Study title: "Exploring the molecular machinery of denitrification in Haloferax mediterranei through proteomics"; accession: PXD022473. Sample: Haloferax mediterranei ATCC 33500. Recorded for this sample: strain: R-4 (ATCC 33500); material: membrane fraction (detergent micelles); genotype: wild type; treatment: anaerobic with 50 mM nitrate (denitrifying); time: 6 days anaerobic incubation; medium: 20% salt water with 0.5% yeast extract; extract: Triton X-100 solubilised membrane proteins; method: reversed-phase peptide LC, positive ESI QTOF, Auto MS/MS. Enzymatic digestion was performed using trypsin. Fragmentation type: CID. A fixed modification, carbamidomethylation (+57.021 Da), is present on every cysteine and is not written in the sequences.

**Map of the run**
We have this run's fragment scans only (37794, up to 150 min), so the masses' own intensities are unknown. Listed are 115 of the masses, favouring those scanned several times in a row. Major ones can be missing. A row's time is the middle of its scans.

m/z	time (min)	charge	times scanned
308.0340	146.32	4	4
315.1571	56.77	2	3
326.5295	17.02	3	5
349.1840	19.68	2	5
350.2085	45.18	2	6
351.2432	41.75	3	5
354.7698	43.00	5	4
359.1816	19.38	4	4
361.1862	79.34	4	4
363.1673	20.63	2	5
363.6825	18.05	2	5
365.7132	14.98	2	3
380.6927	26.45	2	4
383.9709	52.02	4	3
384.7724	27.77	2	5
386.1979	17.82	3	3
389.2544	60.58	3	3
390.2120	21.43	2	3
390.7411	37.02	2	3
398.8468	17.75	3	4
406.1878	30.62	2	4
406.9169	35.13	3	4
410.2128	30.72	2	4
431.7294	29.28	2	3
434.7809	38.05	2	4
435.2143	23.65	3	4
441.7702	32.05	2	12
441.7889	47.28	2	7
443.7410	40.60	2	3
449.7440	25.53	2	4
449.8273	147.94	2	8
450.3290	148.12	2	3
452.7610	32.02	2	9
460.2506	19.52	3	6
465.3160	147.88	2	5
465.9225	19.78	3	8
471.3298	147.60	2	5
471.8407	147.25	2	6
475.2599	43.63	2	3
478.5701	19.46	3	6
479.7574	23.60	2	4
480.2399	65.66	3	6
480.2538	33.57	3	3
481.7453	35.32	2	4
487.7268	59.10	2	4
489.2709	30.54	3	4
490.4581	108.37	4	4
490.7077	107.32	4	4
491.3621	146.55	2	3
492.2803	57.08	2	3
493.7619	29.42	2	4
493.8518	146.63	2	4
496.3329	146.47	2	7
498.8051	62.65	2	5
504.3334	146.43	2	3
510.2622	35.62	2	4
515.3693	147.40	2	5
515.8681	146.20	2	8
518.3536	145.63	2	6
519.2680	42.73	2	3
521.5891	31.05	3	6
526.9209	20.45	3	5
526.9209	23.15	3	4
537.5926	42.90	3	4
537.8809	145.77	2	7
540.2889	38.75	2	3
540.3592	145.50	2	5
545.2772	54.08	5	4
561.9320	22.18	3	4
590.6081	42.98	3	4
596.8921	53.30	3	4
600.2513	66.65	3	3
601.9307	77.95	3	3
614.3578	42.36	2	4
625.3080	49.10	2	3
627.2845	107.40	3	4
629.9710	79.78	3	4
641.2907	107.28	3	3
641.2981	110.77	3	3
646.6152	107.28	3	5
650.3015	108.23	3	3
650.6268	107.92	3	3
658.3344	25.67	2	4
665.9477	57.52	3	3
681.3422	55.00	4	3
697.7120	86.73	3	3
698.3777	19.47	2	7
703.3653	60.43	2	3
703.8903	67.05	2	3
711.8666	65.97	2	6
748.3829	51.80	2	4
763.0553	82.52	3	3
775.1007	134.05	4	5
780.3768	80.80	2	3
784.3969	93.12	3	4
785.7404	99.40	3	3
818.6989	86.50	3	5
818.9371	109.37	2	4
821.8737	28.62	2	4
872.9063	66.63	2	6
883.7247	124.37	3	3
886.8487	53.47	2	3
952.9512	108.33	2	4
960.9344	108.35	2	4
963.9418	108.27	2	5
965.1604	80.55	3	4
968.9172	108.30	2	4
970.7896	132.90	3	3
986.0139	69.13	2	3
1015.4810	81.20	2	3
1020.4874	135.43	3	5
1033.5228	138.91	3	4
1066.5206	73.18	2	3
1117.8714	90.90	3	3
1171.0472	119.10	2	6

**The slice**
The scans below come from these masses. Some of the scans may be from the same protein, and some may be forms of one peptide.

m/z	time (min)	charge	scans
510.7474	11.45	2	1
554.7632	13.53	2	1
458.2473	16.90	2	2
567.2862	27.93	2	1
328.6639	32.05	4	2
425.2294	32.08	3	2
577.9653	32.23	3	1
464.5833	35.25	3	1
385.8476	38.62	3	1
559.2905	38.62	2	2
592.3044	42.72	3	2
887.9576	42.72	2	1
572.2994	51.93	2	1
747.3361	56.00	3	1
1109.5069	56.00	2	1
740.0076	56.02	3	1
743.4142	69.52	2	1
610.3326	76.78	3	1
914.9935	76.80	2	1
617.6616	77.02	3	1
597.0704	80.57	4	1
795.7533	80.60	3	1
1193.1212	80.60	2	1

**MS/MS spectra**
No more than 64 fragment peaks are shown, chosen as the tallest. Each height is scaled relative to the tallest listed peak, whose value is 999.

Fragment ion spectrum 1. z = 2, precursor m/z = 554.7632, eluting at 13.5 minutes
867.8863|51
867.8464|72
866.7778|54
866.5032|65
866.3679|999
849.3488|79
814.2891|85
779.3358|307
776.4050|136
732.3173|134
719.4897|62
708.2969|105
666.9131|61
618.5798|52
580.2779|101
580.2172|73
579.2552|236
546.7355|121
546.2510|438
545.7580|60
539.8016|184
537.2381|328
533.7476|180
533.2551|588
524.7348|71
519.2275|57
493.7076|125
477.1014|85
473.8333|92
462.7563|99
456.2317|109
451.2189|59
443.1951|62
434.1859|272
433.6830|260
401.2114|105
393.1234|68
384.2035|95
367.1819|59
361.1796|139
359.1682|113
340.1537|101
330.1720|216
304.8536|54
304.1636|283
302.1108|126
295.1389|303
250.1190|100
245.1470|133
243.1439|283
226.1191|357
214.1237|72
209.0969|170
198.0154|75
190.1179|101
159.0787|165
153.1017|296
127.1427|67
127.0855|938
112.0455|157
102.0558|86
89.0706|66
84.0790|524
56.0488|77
Peaks accounted for:
304.1636  y2 +ER
361.1796  y3 +G
579.2552  y5 +SM
708.2969  y6 +E
779.3358  y7 +A
866.3679  y8 +S
433.6830  y8++
519.2275  y9++ +K[+43.0058]
243.1439  b2 +AK[+43.0058]
330.1720  b3 +S
401.2114  b4 +A
849.3488  y8-NH3
226.1191  b2-NH3
545.7580  p-H2O++
546.2510  p-NH3++
102.0558  imm E
434.1859  y8++ 13C
Proposed peptide: AK[+43.0058]SAESMGER
Certainty: 70%
Alternative assignments: [+43.0058]-AKSAESMGER (confidence 15%)
The peaks do not settle the modification site.

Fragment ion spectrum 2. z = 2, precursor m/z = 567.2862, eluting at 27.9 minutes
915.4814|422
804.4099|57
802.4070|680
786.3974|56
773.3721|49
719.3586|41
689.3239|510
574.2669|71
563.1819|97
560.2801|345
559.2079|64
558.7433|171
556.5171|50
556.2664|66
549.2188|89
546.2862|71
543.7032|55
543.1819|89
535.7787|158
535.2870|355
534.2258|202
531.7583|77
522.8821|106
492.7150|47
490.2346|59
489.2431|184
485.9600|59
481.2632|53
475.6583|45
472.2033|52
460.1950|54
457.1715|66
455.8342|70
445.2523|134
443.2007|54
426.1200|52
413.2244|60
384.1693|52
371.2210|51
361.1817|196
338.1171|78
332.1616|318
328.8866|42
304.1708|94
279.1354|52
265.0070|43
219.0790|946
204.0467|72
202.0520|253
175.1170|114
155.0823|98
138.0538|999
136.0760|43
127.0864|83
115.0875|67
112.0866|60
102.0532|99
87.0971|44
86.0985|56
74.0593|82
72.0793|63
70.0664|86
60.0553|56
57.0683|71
Peaks accounted for:
175.1170  y1 +R
361.1817  y3 +GE
489.2431  y4 +Q
560.2801  y5 +A
689.3239  y6 +E
802.4070  y7 +L
915.4814  y8 +I
531.7583  y9++ +M[+15.9949]
219.0790  b2 +AM[+15.9949]
332.1616  b3 +I
445.2523  b4 +L
773.3721  b7 +EAQ
155.0823  b2-CH4SO
304.1708  a3
535.2870  p-CH4SO++
86.0985  imm L/I
102.0532  imm E
112.0866  imm R-NH3
Proposed peptide: AM[+15.9949]ILEAQGER
Certainty: 99%

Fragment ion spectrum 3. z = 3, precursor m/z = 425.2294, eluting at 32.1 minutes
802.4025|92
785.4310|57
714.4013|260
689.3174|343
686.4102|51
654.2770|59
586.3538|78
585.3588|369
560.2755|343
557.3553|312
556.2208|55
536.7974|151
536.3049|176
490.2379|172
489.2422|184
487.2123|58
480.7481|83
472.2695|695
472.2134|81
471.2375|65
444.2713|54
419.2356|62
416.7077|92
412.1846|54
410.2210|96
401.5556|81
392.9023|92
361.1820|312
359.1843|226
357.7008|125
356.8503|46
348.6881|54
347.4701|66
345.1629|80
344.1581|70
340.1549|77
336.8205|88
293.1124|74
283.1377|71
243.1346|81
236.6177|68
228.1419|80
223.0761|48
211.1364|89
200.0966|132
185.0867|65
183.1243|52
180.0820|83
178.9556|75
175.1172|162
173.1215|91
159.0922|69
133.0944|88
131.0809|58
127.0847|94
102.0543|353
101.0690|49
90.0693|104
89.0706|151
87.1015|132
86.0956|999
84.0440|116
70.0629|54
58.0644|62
Relative to scan 2, the neutral mass is about 140.11 Da heavier. The peaks in common include scan 2's y1, y3, y4, y5, y6 and y7. Moved by the same mass: scan 2's b2 to 359.1843 (b3 here), b3 to 472.2695 (b4 here), b4 to 585.3588 (b5 here).
Peaks accounted for:
175.1172  y1 +R
361.1820  y3 +GE
489.2422  y4 +Q
560.2755  y5 +A
689.3174  y6 +E
345.1629  y6++
802.4025  y7 +L
228.1419  b2 +RA
359.1843  b3 +M
472.2695  b4 +I
585.3588  b5 +L
714.4013  b6 +E
357.7008  b6++
785.4310  b7 +A
344.1581  y3-NH3
472.2134  y4-NH3
444.2713  a4
557.3553  a5
243.1346  LE internal
84.0440  imm E-H2O
86.0956  imm L/I
101.0690  imm Q
102.0543  imm E
Proposed peptide: RAMILEAQGER
Certainty: 99%

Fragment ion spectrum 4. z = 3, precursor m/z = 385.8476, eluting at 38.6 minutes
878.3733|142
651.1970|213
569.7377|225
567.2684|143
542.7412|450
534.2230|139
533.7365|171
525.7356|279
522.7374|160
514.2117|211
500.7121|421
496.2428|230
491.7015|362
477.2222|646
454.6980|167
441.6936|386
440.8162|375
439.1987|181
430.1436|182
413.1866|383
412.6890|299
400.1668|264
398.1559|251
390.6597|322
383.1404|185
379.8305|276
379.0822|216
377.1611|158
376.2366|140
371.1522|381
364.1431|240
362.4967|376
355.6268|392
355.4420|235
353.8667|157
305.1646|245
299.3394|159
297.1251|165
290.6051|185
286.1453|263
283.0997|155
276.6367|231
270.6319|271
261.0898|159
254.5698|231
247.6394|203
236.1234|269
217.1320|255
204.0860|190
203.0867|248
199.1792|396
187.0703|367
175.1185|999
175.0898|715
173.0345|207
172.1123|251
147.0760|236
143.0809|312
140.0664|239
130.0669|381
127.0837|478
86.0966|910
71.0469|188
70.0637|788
Peaks accounted for: -
Proposed peptide: unknown

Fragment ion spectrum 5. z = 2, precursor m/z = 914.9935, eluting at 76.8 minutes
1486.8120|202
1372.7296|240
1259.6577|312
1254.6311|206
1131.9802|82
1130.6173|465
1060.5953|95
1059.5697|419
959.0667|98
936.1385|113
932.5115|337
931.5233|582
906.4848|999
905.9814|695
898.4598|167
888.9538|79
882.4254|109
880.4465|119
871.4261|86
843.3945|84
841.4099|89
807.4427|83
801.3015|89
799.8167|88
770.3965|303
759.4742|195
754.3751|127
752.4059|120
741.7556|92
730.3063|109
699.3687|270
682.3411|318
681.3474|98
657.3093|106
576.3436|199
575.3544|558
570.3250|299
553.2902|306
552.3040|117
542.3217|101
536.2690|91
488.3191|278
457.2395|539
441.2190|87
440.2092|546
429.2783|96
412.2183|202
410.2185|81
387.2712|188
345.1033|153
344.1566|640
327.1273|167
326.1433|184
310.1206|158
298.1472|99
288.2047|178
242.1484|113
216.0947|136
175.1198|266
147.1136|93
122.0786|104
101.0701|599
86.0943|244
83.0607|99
Peaks accounted for:
175.1198  y1 +R
288.2047  y2 +L
387.2712  y3 +V
488.3191  y4 +T
575.3544  y5 +S
759.4742  y7 +AI
931.5233  y9 +GD
1059.5697  y10 +Q
1130.6173  y11 +A
1259.6577  y12 +E
1372.7296  y13 +L
807.4427  y15++ +QI
216.0947  b2 +QS
344.1566  b3 +Q
457.2395  b4 +I
570.3250  b5 +L
699.3687  b6 +E
770.3965  b7 +A
898.4598  b8 +Q
1254.6311  b12
326.1433  b3-H2O
327.1273  b3-NH3
440.2092  b4-NH3
552.3040  b5-H2O
553.2902  b5-NH3
681.3474  b6-H2O
682.3411  b6-NH3
752.4059  b7-H2O
880.4465  b8-H2O
101.0701  a1
905.9814  p-H2O++
906.4848  p-NH3++
242.1484  QI internal
86.0943  imm L/I
Proposed peptide: QSQILEAQGDAISTVLR
Certainty: 99%

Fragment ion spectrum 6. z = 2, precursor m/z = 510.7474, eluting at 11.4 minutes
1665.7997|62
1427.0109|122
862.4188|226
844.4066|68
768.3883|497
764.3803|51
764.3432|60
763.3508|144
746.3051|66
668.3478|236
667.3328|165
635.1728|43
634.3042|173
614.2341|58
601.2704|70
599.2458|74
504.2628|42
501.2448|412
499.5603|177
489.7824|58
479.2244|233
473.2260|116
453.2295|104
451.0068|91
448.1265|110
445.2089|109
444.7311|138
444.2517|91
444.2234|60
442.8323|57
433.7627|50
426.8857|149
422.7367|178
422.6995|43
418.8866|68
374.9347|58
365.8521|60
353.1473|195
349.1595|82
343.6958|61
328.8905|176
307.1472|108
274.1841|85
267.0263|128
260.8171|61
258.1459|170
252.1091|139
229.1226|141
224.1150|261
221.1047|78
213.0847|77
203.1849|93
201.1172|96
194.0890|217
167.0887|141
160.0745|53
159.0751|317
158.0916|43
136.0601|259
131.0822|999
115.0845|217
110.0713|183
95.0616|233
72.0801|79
Peaks accounted for:
634.3042  y6
763.3508  y7 +E
862.4188  y8 +V
159.0751  b2 +SA
258.1459  b3 +V
844.4066  y8-H2O
131.0822  a2
72.0801  imm V
Proposed peptide: SAVETAEGEK
Certainty: 90%

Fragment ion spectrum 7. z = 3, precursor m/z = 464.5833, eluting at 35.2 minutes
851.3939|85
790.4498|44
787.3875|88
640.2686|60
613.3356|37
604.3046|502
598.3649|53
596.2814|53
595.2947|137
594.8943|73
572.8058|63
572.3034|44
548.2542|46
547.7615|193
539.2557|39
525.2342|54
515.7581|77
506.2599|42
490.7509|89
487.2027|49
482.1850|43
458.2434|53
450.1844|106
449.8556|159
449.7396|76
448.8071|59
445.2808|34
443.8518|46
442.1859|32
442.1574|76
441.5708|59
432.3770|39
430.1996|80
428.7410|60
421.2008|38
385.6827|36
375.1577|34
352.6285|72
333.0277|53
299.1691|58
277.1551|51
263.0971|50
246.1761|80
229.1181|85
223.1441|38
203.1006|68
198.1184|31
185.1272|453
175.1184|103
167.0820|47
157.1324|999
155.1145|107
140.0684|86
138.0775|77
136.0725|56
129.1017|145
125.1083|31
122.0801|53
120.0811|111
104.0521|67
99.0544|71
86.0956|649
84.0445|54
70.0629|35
Peaks accounted for:
175.1184  y1 +R
851.3939  y7
547.7615  y9++ +DK
604.3046  y10++ +I
185.1272  b2 +AI
598.3649  b6
539.2557  y9-NH3++
572.3034  y10-CH4SO++
595.2947  y10-H2O++
157.1324  a2
229.1181  ID internal
84.0445  imm E-H2O
86.0956  imm L/I
104.0521  imm M
Proposed peptide: AIIDKGM[+15.9949]ETLER
Certainty: 90%

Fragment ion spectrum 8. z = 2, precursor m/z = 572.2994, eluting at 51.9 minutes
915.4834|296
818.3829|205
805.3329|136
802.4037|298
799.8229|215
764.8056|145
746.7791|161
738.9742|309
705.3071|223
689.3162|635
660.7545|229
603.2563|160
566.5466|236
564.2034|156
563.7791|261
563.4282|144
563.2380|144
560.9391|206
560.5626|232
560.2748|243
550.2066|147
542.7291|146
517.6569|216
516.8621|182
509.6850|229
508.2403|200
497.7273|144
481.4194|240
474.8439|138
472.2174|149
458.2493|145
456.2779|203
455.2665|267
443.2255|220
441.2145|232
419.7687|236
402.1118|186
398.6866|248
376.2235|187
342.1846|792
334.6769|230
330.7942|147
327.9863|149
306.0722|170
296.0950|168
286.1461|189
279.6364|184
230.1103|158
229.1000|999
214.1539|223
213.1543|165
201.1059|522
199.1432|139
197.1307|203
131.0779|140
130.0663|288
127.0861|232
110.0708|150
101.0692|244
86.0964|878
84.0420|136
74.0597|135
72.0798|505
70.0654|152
Peaks accounted for:
560.2748  y5
689.3162  y6 +E
802.4037  y7 +L
915.4834  y8 +I
458.2493  y8++
229.1000  b2 +[+26.0157]-AM
342.1846  b3 +I
455.2665  b4 +L
286.1461  y2-H2O
472.2174  y4-NH3
70.0654  a1
201.1059  a2
563.7791  p-NH3++
86.0964  imm L/I
101.0692  imm Q
Proposed peptide: [+26.0157]-AMILEAQGER
Certainty: 30%

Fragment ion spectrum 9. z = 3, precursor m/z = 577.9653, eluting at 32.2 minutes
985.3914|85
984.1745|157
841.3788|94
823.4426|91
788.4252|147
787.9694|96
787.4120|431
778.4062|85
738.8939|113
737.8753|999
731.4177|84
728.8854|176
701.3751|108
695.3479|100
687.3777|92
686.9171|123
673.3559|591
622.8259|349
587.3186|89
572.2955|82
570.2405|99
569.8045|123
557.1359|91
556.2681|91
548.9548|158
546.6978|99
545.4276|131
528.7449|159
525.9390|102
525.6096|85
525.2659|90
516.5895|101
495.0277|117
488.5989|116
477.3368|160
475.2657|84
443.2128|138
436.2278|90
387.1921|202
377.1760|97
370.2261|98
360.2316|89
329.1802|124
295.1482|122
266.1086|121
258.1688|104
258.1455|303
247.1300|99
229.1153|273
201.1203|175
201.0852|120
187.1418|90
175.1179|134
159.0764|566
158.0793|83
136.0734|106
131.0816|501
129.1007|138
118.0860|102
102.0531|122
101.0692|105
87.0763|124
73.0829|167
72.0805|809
Peaks accounted for:
175.1179  y1 +R
258.1688  y4++ +NII
587.3186  y10++
622.8259  y11++ +A
673.3559  y12++ +T
737.8753  y13++ +E
787.4120  y14++ +V
548.9548  y15+++ +A
159.0764  b2 +SA
258.1455  b3 +V
387.1921  b4 +E
728.8854  y13-H2O++
778.4062  y14-H2O++
131.0816  a2
572.2955  p-NH3+++
201.0852  AE internal
72.0805  imm V
73.0829  imm V 13C
Proposed peptide: SAVETAEGEKQSNIIR
Certainty: 90%

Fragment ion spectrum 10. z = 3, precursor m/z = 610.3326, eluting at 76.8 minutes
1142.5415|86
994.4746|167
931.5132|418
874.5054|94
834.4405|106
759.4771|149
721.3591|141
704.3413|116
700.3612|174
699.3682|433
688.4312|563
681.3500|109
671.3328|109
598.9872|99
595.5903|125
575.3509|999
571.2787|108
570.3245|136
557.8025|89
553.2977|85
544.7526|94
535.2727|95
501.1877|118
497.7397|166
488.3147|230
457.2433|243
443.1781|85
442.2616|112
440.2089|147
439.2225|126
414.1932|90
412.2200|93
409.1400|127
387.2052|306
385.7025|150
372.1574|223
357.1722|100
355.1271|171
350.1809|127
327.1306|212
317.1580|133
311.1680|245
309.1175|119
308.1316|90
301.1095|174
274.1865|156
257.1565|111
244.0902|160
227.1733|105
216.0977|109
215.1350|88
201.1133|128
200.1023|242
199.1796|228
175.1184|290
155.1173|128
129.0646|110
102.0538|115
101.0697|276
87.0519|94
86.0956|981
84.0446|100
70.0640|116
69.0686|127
The same neutral mass as scan 5, at another charge and at about the same time. Recurring here: scan 5's b4, b5, b6, y1, y4, y5, y7 and y9.
Peaks accounted for:
175.1184  y1 +R
488.3147  y4 +TVL
575.3509  y5 +S
688.4312  y6 +I
759.4771  y7 +A
874.5054  y8 +D
931.5132  y9 +G
216.0977  b2 +QS
457.2433  b4 +QI
570.3245  b5 +L
699.3682  b6 +E
327.1306  b3-NH3
439.2225  b4-H2O
440.2089  b4-NH3
553.2977  b5-NH3
681.3500  b6-H2O
101.0697  a1
200.1023  AQ internal
84.0446  imm E-H2O
86.0956  imm L/I
102.0538  imm E
Proposed peptide: QSQILEAQGDAISTVLR
Certainty: 98%
Probably co-isolated: LLCLFNADVR, 2+, precursor 610.83. Ions: b2 227.1733, y2 274.1865, b3 387.2052, y6 721.3591, y7 834.4405, y8 994.4746

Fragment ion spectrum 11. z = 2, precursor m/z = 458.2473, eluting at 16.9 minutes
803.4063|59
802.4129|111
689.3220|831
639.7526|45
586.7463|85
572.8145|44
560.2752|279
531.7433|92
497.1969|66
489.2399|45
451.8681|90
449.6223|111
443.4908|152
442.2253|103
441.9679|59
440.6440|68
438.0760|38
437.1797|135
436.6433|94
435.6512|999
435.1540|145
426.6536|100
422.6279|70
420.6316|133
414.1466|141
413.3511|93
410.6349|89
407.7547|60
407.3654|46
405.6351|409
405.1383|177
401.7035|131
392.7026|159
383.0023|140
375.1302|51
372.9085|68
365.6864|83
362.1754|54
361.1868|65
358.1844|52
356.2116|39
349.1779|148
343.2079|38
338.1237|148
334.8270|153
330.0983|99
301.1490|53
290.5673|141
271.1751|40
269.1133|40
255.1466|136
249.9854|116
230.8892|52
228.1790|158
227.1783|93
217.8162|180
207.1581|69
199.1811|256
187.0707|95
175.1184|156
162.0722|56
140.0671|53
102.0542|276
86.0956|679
Compared with scan 3, the neutral mass is about 358.19 Da lighter. Shared peaks include scan 3's y1, y3, y4, y5, y6 and y7. Moved by the same mass: that scan's b5 to 227.1783 (b2 here), b6 to 356.2116 (b3 here).
Peaks accounted for:
175.1184  y1 +R
361.1868  y3 +GE
489.2399  y4 +Q
560.2752  y5 +A
689.3220  y6 +E
802.4129  y7 +L
401.7035  y7++
227.1783  b2 +IL
356.2116  b3 +E
392.7026  y7-H2O++
199.1811  a2
442.2253  LEAQ internal
86.0956  imm L/I
102.0542  imm E
Proposed peptide: ILEAQGER
Certainty: 99%

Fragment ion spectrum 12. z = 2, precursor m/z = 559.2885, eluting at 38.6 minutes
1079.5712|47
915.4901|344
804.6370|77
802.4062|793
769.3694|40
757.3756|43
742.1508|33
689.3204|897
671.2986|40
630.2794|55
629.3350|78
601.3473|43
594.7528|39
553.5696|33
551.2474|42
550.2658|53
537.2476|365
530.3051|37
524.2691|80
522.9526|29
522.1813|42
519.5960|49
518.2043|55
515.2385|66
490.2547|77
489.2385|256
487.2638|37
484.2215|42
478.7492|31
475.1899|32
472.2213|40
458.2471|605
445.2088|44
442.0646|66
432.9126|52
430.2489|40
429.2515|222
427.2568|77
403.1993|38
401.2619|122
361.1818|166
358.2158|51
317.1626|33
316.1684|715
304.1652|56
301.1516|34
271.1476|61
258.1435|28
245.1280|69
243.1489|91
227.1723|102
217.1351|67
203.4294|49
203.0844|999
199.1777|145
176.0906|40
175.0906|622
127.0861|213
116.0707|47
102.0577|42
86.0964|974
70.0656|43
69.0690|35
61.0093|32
Relative to scan 2, this peptide measures about 16.00 Da lighter. The peaks in common include scan 2's y3, y4, y6, y7 and y8. Moved by the same mass: scan 2's b2 to 203.0844, b3 to 316.1684, b4 to 429.2515.
Peaks accounted for:
304.1652  y2 +ER
361.1818  y3 +G
489.2385  y4 +Q
689.3204  y6 +EA
802.4062  y7 +L
915.4901  y8 +I
458.2471  y8++
203.0844  b2 +AM
316.1684  b3 +I
429.2515  b4 +L
629.3350  b6 +EA
175.0906  a2
358.2158  MIL internal
427.2568  ILEA internal
86.0964  imm L/I
Proposed peptide: AMILEAQGER
Certainty: 99%

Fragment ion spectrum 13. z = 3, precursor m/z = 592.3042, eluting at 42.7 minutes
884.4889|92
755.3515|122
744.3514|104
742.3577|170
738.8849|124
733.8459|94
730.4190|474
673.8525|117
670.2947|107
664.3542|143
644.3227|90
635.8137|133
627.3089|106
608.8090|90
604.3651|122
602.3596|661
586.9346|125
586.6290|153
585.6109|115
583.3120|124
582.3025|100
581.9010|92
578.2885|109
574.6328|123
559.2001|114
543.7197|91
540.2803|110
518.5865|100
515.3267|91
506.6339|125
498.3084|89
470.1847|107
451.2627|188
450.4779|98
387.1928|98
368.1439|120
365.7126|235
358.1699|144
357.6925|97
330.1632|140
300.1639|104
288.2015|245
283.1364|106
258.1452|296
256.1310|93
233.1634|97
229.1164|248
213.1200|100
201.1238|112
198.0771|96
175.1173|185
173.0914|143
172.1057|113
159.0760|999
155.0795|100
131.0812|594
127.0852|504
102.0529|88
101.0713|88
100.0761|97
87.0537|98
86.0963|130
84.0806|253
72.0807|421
Relative to scan 9, this peptide measures about 43.02 Da heavier. Recurring here: that scan's b2, b3 and y1.
Peaks accounted for:
175.1173  y1 +R
288.2015  y2 +I
515.3267  y4 +NI
602.3596  y5 +S
730.4190  y6 +Q
365.7126  y6++
451.2627  y7++ +K[+43.0058]
608.8090  y10++ +EGE
159.0760  b2 +SA
258.1452  b3 +V
744.3514  b14++
498.3084  y4-NH3
884.4889  y7-NH3
635.8137  y11-NH3++
670.2947  b7-H2O
131.0812  a2
586.6290  p-NH3+++
155.0795  TA-H2O internal
173.0914  TA internal
201.1238  VE-CO internal
229.1164  VE internal
300.1639  K[+43.0058]Q internal
330.1632  VET internal
358.1699  GEK[+43.0058] internal
72.0807  imm V
86.0963  imm L/I
87.0537  imm N
101.0713  imm Q
Proposed peptide: SAVETAEGEK[+43.0058]QSNIIR
Certainty: 90%

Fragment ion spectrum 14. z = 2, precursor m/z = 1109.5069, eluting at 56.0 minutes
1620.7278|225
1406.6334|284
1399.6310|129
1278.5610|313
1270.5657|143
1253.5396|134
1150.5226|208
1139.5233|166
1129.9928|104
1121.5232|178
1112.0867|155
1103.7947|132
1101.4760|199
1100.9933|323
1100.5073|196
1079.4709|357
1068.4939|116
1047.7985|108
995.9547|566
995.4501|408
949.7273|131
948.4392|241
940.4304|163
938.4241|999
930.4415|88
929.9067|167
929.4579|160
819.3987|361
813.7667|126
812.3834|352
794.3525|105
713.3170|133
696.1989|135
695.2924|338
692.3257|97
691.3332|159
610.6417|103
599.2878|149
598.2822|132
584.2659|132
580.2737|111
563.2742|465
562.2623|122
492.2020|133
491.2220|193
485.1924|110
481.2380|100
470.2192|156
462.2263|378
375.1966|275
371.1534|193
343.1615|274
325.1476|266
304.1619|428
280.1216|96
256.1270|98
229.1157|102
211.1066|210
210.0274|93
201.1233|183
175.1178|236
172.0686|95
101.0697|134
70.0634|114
Peaks accounted for:
175.1178  y1 +R
304.1619  y2 +E
375.1966  y3 +A
462.2263  y4 +S
563.2742  y5 +T
691.3332  y6 +Q
819.3987  y7 +Q
948.4392  y8 +E
1079.4709  y9 +M
1150.5226  y10 +A
1278.5610  y11 +Q
1406.6334  y12 +Q
1620.7278  y14 +DV
938.4241  y17++ +PSA
995.4501  y18++ +N
229.1157  b2 +EV
343.1615  b3 +N
598.2822  b6 +PSA
713.3170  b7 +D
812.3834  b8 +V
940.4304  b9 +Q
1068.4939  b10 +Q
1139.5233  b11 +A
1270.5657  b12 +M
1399.6310  b13 +E
930.4415  y8-H2O
929.9067  y17-NH3++
211.1066  b2-H2O
325.1476  b3-H2O
580.2737  b6-H2O
695.2924  b7-H2O
794.3525  b8-H2O
1121.5232  b11-H2O
1253.5396  b12-NH3
201.1233  a2
1100.5073  p-H2O++
1100.9933  p-NH3++
256.1270  PSA internal
371.1534  PSAD internal
70.0634  imm P
101.0697  imm Q
995.9547  y18++ 13C
Proposed peptide: EVNPSADVQQAMEQQTSAER
Certainty: 99%

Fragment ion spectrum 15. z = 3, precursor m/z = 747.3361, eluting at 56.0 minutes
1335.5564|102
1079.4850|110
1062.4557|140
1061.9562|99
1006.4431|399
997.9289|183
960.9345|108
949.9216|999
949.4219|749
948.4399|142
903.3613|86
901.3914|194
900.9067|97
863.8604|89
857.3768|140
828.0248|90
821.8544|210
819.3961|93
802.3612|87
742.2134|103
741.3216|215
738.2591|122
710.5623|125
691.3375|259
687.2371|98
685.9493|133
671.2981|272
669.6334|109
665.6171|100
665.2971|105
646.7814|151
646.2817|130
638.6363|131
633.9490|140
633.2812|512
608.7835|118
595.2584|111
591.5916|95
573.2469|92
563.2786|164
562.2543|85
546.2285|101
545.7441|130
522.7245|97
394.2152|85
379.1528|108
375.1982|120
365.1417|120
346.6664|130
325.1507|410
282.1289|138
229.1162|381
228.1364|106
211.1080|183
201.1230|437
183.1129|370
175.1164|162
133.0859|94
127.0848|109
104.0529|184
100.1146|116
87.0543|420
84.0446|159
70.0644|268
Compared with scan 14, this peptide measures about 21.99 Da heavier. Shared peaks include scan 14's b2, y1, y3, y5, y6, y7, y8 and y9. Moved by the same mass, divided by the ion's charge: that scan's y17++ to 949.4219, y18++ to 1006.4431.
Peaks accounted for:
175.1164  y1 +R
375.1982  y3 +AE
563.2786  y5 +TS
691.3375  y6 +Q
819.3961  y7 +Q
948.4399  y8 +E
1079.4850  y9 +M
821.8544  y14++
857.3768  y15++ +A
949.4219  y17++ +PS
633.2812  y17+++
1006.4431  y18++ +N
671.2981  y18+++
229.1162  b2 +EV
802.3612  y7-NH3
1062.4557  y9-NH3
997.9289  y18-NH3++
211.1080  b2-H2O
325.1507  b3-H2O
201.1230  a2
228.1364  VQ internal
365.1417  D[+21.9819]VQ internal
70.0644  imm P
84.0446  imm E-H2O
87.0543  imm N
104.0529  imm M
949.9216  y17++ 13C
Proposed peptide: EVNPSADVQQAMEQQTSAER, carrying a sodium ion in place of a proton (+21.982 Da) at an undetermined site
Certainty: 90%

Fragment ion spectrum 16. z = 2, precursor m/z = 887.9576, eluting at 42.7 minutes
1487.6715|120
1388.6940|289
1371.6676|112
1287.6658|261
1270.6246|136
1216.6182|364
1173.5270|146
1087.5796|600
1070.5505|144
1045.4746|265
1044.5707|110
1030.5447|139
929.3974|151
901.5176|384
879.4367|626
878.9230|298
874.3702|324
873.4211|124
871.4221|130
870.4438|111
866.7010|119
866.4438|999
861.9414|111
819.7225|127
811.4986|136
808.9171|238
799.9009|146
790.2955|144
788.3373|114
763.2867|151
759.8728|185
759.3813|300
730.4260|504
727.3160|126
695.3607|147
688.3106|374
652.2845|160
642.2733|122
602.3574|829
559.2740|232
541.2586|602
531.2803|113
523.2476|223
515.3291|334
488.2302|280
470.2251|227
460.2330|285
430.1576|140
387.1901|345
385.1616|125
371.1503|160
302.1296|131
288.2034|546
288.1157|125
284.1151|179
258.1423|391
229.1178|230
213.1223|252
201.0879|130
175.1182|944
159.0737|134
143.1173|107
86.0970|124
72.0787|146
The same neutral mass as scan 13, in a different charge state and at about the same time. Shared peaks include scan 13's b2, b3, y1, y2, y4, y5 and y6.
Peaks accounted for:
175.1182  y1 +R
288.2034  y2 +I
515.3291  y4 +NI
602.3574  y5 +S
730.4260  y6 +Q
901.5176  y7 +K[+43.0058]
1030.5447  y8 +E
1087.5796  y9 +G
1216.6182  y10 +E
1287.6658  y11 +A
1388.6940  y12 +T
759.3813  y13++ +E
808.9171  y14++ +V
159.0737  b2 +SA
258.1423  b3 +V
387.1901  b4 +E
488.2302  b5 +T
559.2740  b6 +A
688.3106  b7 +E
874.3702  b9 +GE
1045.4746  b10 +K[+43.0058]
523.2476  b10++
1173.5270  b11 +Q
1487.6715  b14 +SNI
1070.5505  y9-NH3
1270.6246  y11-NH3
1371.6676  y12-NH3
799.9009  y14-H2O++
470.2251  b5-H2O
541.2586  b6-H2O
727.3160  b8-H2O
878.9230  p-H2O++
879.4367  p-NH3++
201.0879  AE internal
229.1178  VE internal
72.0787  imm V
86.0970  imm L/I
Proposed peptide: SAVETAEGEK[+43.0058]QSNIIR
Certainty: 90%

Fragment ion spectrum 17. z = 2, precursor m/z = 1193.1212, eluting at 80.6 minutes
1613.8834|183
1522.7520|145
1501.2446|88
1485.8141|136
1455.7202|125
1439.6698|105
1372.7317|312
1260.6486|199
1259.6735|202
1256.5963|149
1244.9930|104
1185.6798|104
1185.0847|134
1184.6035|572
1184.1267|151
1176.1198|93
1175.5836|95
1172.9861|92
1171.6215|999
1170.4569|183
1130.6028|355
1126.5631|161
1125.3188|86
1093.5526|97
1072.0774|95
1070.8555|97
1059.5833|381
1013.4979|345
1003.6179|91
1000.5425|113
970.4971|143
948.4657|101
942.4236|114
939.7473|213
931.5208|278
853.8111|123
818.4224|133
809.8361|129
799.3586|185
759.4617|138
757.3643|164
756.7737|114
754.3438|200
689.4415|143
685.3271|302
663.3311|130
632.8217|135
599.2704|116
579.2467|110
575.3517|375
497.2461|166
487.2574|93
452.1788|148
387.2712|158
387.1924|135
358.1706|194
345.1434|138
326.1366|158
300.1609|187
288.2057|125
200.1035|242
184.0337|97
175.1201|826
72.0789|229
Against scan 10, this peptide measures about 556.25 Da heavier. The peaks in common include that scan's y1, y5, y7 and y9. Moved by the same mass: that scan's b4 to 1013.4979 (b9 here), b5 to 1126.5631 (b10 here).
Peaks accounted for:
175.1201  y1 +R
288.2057  y2 +L
387.2712  y3 +V
575.3517  y5 +ST
759.4617  y7 +AI
931.5208  y9 +GD
1059.5833  y10 +Q
1130.6028  y11 +A
1259.6735  y12 +E
1372.7317  y13 +L
1485.8141  y14 +I
1613.8834  y15 +Q
1000.5425  y18++ +K[+43.0058]QS
1093.5526  y20++ +GE
200.1035  b2 +AQ
685.3271  b6
1013.4979  b9 +SQI
1126.5631  b10 +L
754.3438  b7-H2O
1184.1267  p-H2O++
1184.6035  p-NH3++
358.1706  GEK[+43.0058] internal
72.0789  imm V
Proposed peptide: AQGEK[+43.0058]QSQILEAQGDAISTVLR
Certainty: 90%

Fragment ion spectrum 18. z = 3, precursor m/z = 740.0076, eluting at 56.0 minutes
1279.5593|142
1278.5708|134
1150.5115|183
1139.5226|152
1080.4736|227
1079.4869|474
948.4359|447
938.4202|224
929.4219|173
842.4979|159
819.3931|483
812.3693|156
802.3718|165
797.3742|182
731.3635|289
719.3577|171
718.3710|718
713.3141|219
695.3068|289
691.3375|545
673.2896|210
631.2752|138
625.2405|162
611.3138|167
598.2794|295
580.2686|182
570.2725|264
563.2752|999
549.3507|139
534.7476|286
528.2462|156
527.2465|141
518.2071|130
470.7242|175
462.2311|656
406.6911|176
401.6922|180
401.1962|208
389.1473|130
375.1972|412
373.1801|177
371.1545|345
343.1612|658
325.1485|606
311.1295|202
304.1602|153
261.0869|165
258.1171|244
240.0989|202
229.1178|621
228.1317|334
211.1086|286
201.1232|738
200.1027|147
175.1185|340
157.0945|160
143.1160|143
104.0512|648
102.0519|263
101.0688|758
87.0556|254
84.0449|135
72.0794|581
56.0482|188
Same neutral mass as scan 14, at another charge and at about the same time. Recurring here: scan 14's y5, y6, y7, y8, y9, y10, y11 and y17++.
Peaks accounted for:
175.1185  y1 +R
304.1602  y2 +E
375.1972  y3 +A
462.2311  y4 +S
563.2752  y5 +T
691.3375  y6 +Q
819.3931  y7 +Q
948.4359  y8 +E
1079.4869  y9 +M
1150.5115  y10 +A
1278.5708  y11 +Q
938.4202  y17++
229.1178  b2 +EV
343.1612  b3 +N
527.2465  b5 +PS
598.2794  b6 +A
713.3141  b7 +D
812.3693  b8 +V
1139.5226  b11 +QQA
802.3718  y7-NH3
401.1962  y7-H2O++
401.6922  y7-NH3++
631.2752  y11-NH3++
929.4219  y17-H2O++
211.1086  b2-H2O
325.1485  b3-H2O
580.2686  b6-H2O
695.3068  b7-H2O
201.1232  a2
200.1027  QA internal
228.1317  VQ internal
371.1545  PSAD internal
389.1473  MEQ internal
72.0794  imm V
84.0449  imm E-H2O
87.0556  imm N
104.0512  imm M
Proposed peptide: EVNPSADVQQAMEQQTSAER
Certainty: 99%

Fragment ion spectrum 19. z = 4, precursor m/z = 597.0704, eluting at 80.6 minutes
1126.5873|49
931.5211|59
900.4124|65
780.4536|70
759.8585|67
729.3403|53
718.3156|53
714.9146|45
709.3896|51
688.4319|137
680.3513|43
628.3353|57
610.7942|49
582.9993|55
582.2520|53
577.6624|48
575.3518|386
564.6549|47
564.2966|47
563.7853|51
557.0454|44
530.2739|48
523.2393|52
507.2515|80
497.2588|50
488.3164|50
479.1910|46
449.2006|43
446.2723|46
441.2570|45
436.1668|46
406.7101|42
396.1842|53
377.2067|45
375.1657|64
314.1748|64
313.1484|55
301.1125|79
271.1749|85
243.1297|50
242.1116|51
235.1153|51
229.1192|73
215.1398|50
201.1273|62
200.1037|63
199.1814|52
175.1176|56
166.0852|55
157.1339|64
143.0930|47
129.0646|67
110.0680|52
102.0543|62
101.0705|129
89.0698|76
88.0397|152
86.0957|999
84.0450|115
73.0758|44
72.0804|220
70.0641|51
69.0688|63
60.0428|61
Peaks accounted for:
175.1176  y1 +R
488.3164  y4 +TVL
575.3518  y5 +S
688.4319  y6 +I
931.5211  y9 +GDA
200.1037  b2 +AQ
900.4124  b8
507.2515  b9++ +I
1126.5873  b10 +L
563.7853  b10++
271.1749  y2-NH3
301.1125  QGD internal
60.0428  imm S
72.0804  imm V
84.0450  imm E-H2O
86.0957  imm L/I
88.0397  imm D
101.0705  imm Q
102.0543  imm E
Proposed peptide: AQGEK[+43.0058]QSQILEAQGDAISTVLR
Certainty: 30%
Alternative assignments: [+43.0058]-AQGEKQSQILEAQGDAISTVLR (confidence 5%)
The peaks do not settle the modification site.

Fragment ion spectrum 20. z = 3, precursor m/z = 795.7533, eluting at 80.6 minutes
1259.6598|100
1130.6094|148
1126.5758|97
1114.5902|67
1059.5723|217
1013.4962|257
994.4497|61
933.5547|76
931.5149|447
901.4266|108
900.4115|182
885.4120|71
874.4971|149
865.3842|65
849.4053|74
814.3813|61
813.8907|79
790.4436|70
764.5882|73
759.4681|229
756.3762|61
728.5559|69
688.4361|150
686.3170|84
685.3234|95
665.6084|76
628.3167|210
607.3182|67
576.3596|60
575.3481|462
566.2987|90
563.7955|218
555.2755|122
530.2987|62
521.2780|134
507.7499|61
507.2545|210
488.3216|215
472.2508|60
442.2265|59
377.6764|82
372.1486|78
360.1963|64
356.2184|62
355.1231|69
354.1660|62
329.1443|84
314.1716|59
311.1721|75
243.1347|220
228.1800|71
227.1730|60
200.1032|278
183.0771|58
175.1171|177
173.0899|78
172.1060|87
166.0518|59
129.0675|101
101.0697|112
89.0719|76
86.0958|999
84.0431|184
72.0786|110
Peaks accounted for:
175.1171  y1 +R
488.3216  y4 +TVL
575.3481  y5 +S
688.4361  y6 +I
759.4681  y7 +A
874.4971  y8 +D
931.5149  y9 +G
1059.5723  y10 +Q
530.2987  y10++
1130.6094  y11 +A
1259.6598  y12 +E
200.1032  b2 +AQ
685.3234  b6
900.4115  b8 +SQ
1013.4962  b9 +I
507.2545  b9++
1126.5758  b10 +L
563.7955  b10++
628.3167  b11++ +E
756.3762  b14++ +AQG
813.8907  b15++ +D
849.4053  b16++ +A
521.2780  y10-H2O++
183.0771  b2-NH3
377.6764  b7-H2O++
555.2755  b10-NH3++
172.1060  a2
227.1730  IL internal
243.1347  LE internal
314.1716  LEA internal
329.1443  EAQ internal
356.2184  ILE internal
372.1486  AQGD internal
442.2265  LEAQ internal
72.0786  imm V
84.0431  imm E-H2O
86.0958  imm L/I
101.0697  imm Q
Proposed peptide: AQGEK[+43.0058]QSQILEAQGDAISTVLR
Certainty: 35%

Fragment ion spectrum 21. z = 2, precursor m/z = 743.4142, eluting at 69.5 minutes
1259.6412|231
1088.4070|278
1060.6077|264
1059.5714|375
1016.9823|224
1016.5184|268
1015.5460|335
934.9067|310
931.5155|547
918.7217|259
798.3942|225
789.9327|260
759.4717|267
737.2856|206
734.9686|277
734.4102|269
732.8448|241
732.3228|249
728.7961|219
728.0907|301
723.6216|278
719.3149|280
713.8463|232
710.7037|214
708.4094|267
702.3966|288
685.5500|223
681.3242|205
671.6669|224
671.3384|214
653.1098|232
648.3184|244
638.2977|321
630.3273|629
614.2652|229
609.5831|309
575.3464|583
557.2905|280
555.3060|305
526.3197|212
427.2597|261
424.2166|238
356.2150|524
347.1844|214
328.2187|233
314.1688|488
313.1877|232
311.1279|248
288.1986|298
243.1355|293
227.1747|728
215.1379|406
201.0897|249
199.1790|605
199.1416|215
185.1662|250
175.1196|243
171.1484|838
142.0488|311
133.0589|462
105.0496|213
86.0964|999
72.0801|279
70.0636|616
Against scan 5, this peptide measures about 343.16 Da lighter. The peaks in common include scan 5's y1, y2, y5, y7, y9, y10 and y12. Moved by the same mass: that scan's b6 to 356.2150 (b3 here), b8 to 555.3060 (b5 here).
Peaks accounted for:
175.1196  y1 +R
288.1986  y2 +L
575.3464  y5 +STV
759.4717  y7 +AI
931.5155  y9 +GD
1059.5714  y10 +Q
1259.6412  y12 +EA
630.3273  y12++
227.1747  b2 +IL
356.2150  b3 +E
427.2597  b4 +A
555.3060  b5 +Q
798.3942  b8 +GDA
557.2905  y11-NH3++
199.1790  a2
328.2187  a3
734.4102  p-H2O++
314.1688  LEA internal
72.0801  imm V
86.0964  imm L/I
Proposed peptide: ILEAQGDAISTVLR
Certainty: 99%

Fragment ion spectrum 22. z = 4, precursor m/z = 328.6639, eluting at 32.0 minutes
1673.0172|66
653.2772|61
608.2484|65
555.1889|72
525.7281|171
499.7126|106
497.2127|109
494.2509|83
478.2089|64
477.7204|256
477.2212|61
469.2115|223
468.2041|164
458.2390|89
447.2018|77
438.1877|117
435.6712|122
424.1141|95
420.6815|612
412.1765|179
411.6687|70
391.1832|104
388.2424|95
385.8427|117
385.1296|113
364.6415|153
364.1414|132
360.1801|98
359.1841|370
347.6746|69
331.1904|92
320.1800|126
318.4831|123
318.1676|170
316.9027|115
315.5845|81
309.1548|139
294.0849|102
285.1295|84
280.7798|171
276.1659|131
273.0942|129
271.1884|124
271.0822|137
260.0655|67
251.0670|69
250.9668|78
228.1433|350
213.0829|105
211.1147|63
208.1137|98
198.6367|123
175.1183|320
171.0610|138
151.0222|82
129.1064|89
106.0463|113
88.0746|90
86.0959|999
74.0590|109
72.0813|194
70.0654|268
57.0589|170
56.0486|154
Relative to scan 3, the neutral mass is about 37.96 Da heavier. The peaks in common include that scan's b2, b3 and y1. Moved by the same mass, divided by the ion's charge: scan 3's y6++ to 364.1414.
Peaks accounted for:
175.1183  y1 +R
364.1414  y6++
420.6815  y7++ +L
477.2212  y8++ +I
228.1433  b2 +RA
359.1841  b3 +M
411.6687  y7-H2O++
412.1765  y7-NH3++
211.1147  b2-NH3
331.1904  a3
86.0959  imm L/I
Proposed peptide: RAMILEAQGER with a potassium ion in place of a proton (+37.956 Da) (unlocalised)
Certainty: 90%

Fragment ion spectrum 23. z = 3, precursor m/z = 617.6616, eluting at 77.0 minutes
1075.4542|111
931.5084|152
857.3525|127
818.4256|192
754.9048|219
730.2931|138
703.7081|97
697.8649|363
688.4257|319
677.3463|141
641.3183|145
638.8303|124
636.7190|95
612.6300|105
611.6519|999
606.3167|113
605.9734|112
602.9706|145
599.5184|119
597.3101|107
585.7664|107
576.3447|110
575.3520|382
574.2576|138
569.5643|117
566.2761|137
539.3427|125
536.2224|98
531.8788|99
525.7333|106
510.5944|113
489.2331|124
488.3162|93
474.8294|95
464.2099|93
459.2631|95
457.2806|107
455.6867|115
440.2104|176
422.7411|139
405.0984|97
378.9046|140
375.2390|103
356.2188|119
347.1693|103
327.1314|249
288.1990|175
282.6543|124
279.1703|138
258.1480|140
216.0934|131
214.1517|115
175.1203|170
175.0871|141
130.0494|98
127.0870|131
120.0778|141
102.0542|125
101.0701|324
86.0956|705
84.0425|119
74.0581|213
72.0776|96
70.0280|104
Against scan 10, the neutral mass is about 21.99 Da heavier. Recurring here: scan 10's b2, y1, y4, y5, y6 and y9.
Peaks accounted for:
175.1203  y1 +R
288.1990  y2 +L
488.3162  y4 +TV
575.3520  y5 +S
688.4257  y6 +I
931.5084  y9 +GDA
641.3183  y12++ +E[+21.9819]AQ
697.8649  y13++ +L
818.4256  y15++ +QI
216.0934  b2 +QS
279.1703  y5-H2O++
327.1314  b3-NH3
440.2104  b4-NH3
1075.4542  b10-NH3
101.0701  a1
611.6519  p-H2O+++
464.2099  LE[+21.9819]AQ internal
72.0776  imm V
74.0581  imm T
84.0425  imm Q-NH3
86.0956  imm L/I
Proposed peptide: QSQILEAQGDAISTVLR + a sodium ion in place of a proton (+21.982 Da) (site open)
Certainty: 90%

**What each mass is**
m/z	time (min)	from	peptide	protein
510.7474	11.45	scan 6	SAVETAEGEK	hflC
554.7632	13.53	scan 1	AK[+43.0058]SAESMGER (site uncertain)	hflC
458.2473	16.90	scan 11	ILEAQGER	hflC
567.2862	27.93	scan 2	AM[+15.9949]ILEAQGER	hflC
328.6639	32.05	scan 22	RAMILEAQGER, carrying a potassium ion in place of a proton (+37.956 Da) at an undetermined site	hflC
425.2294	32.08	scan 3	RAMILEAQGER	hflC
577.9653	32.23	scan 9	SAVETAEGEKQSNIIR	hflC
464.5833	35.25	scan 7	AIIDKGM[+15.9949]ETLER	hflC
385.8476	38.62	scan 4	unassigned	-
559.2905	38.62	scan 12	AMILEAQGER	hflC
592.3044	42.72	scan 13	SAVETAEGEK[+43.0058]QSNIIR	hflC
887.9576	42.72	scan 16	SAVETAEGEK[+43.0058]QSNIIR	hflC
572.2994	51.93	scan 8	[+26.0157]-AMILEAQGER (only a guess)	hflC, if the peptide is right
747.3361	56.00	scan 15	EVNPSADVQQAMEQQTSAER and a sodium ion in place of a proton (+21.982 Da), position not fixed by the fragments	hflC
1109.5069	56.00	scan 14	EVNPSADVQQAMEQQTSAER	hflC
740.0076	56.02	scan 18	EVNPSADVQQAMEQQTSAER	hflC
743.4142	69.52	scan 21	ILEAQGDAISTVLR	hflC
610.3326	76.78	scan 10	QSQILEAQGDAISTVLR	hflC
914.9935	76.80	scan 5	QSQILEAQGDAISTVLR	hflC
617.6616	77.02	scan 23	QSQILEAQGDAISTVLR with a sodium ion in place of a proton (+21.982 Da) (unlocalised)	hflC
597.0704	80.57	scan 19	AQGEK[+43.0058]QSQILEAQGDAISTVLR (only a guess)	hflC, if the peptide is right
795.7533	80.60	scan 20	AQGEK[+43.0058]QSQILEAQGDAISTVLR (only a guess)	hflC, if the peptide is right
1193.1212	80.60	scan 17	AQGEK[+43.0058]QSQILEAQGDAISTVLR	hflC

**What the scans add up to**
- Scans 1, 2, 3, 5, 6, 7, 9, 10, 11, 12, 13, 14, 15, 16, 17, 18, 21, 22 and 23: 11 peptides of Phosphoesterase (hflC, I3R2N0). These scans cover residues 173-192, 195-205 and 207-266 of its 426 residues. Scans 8, 19 and 20 may belong here too.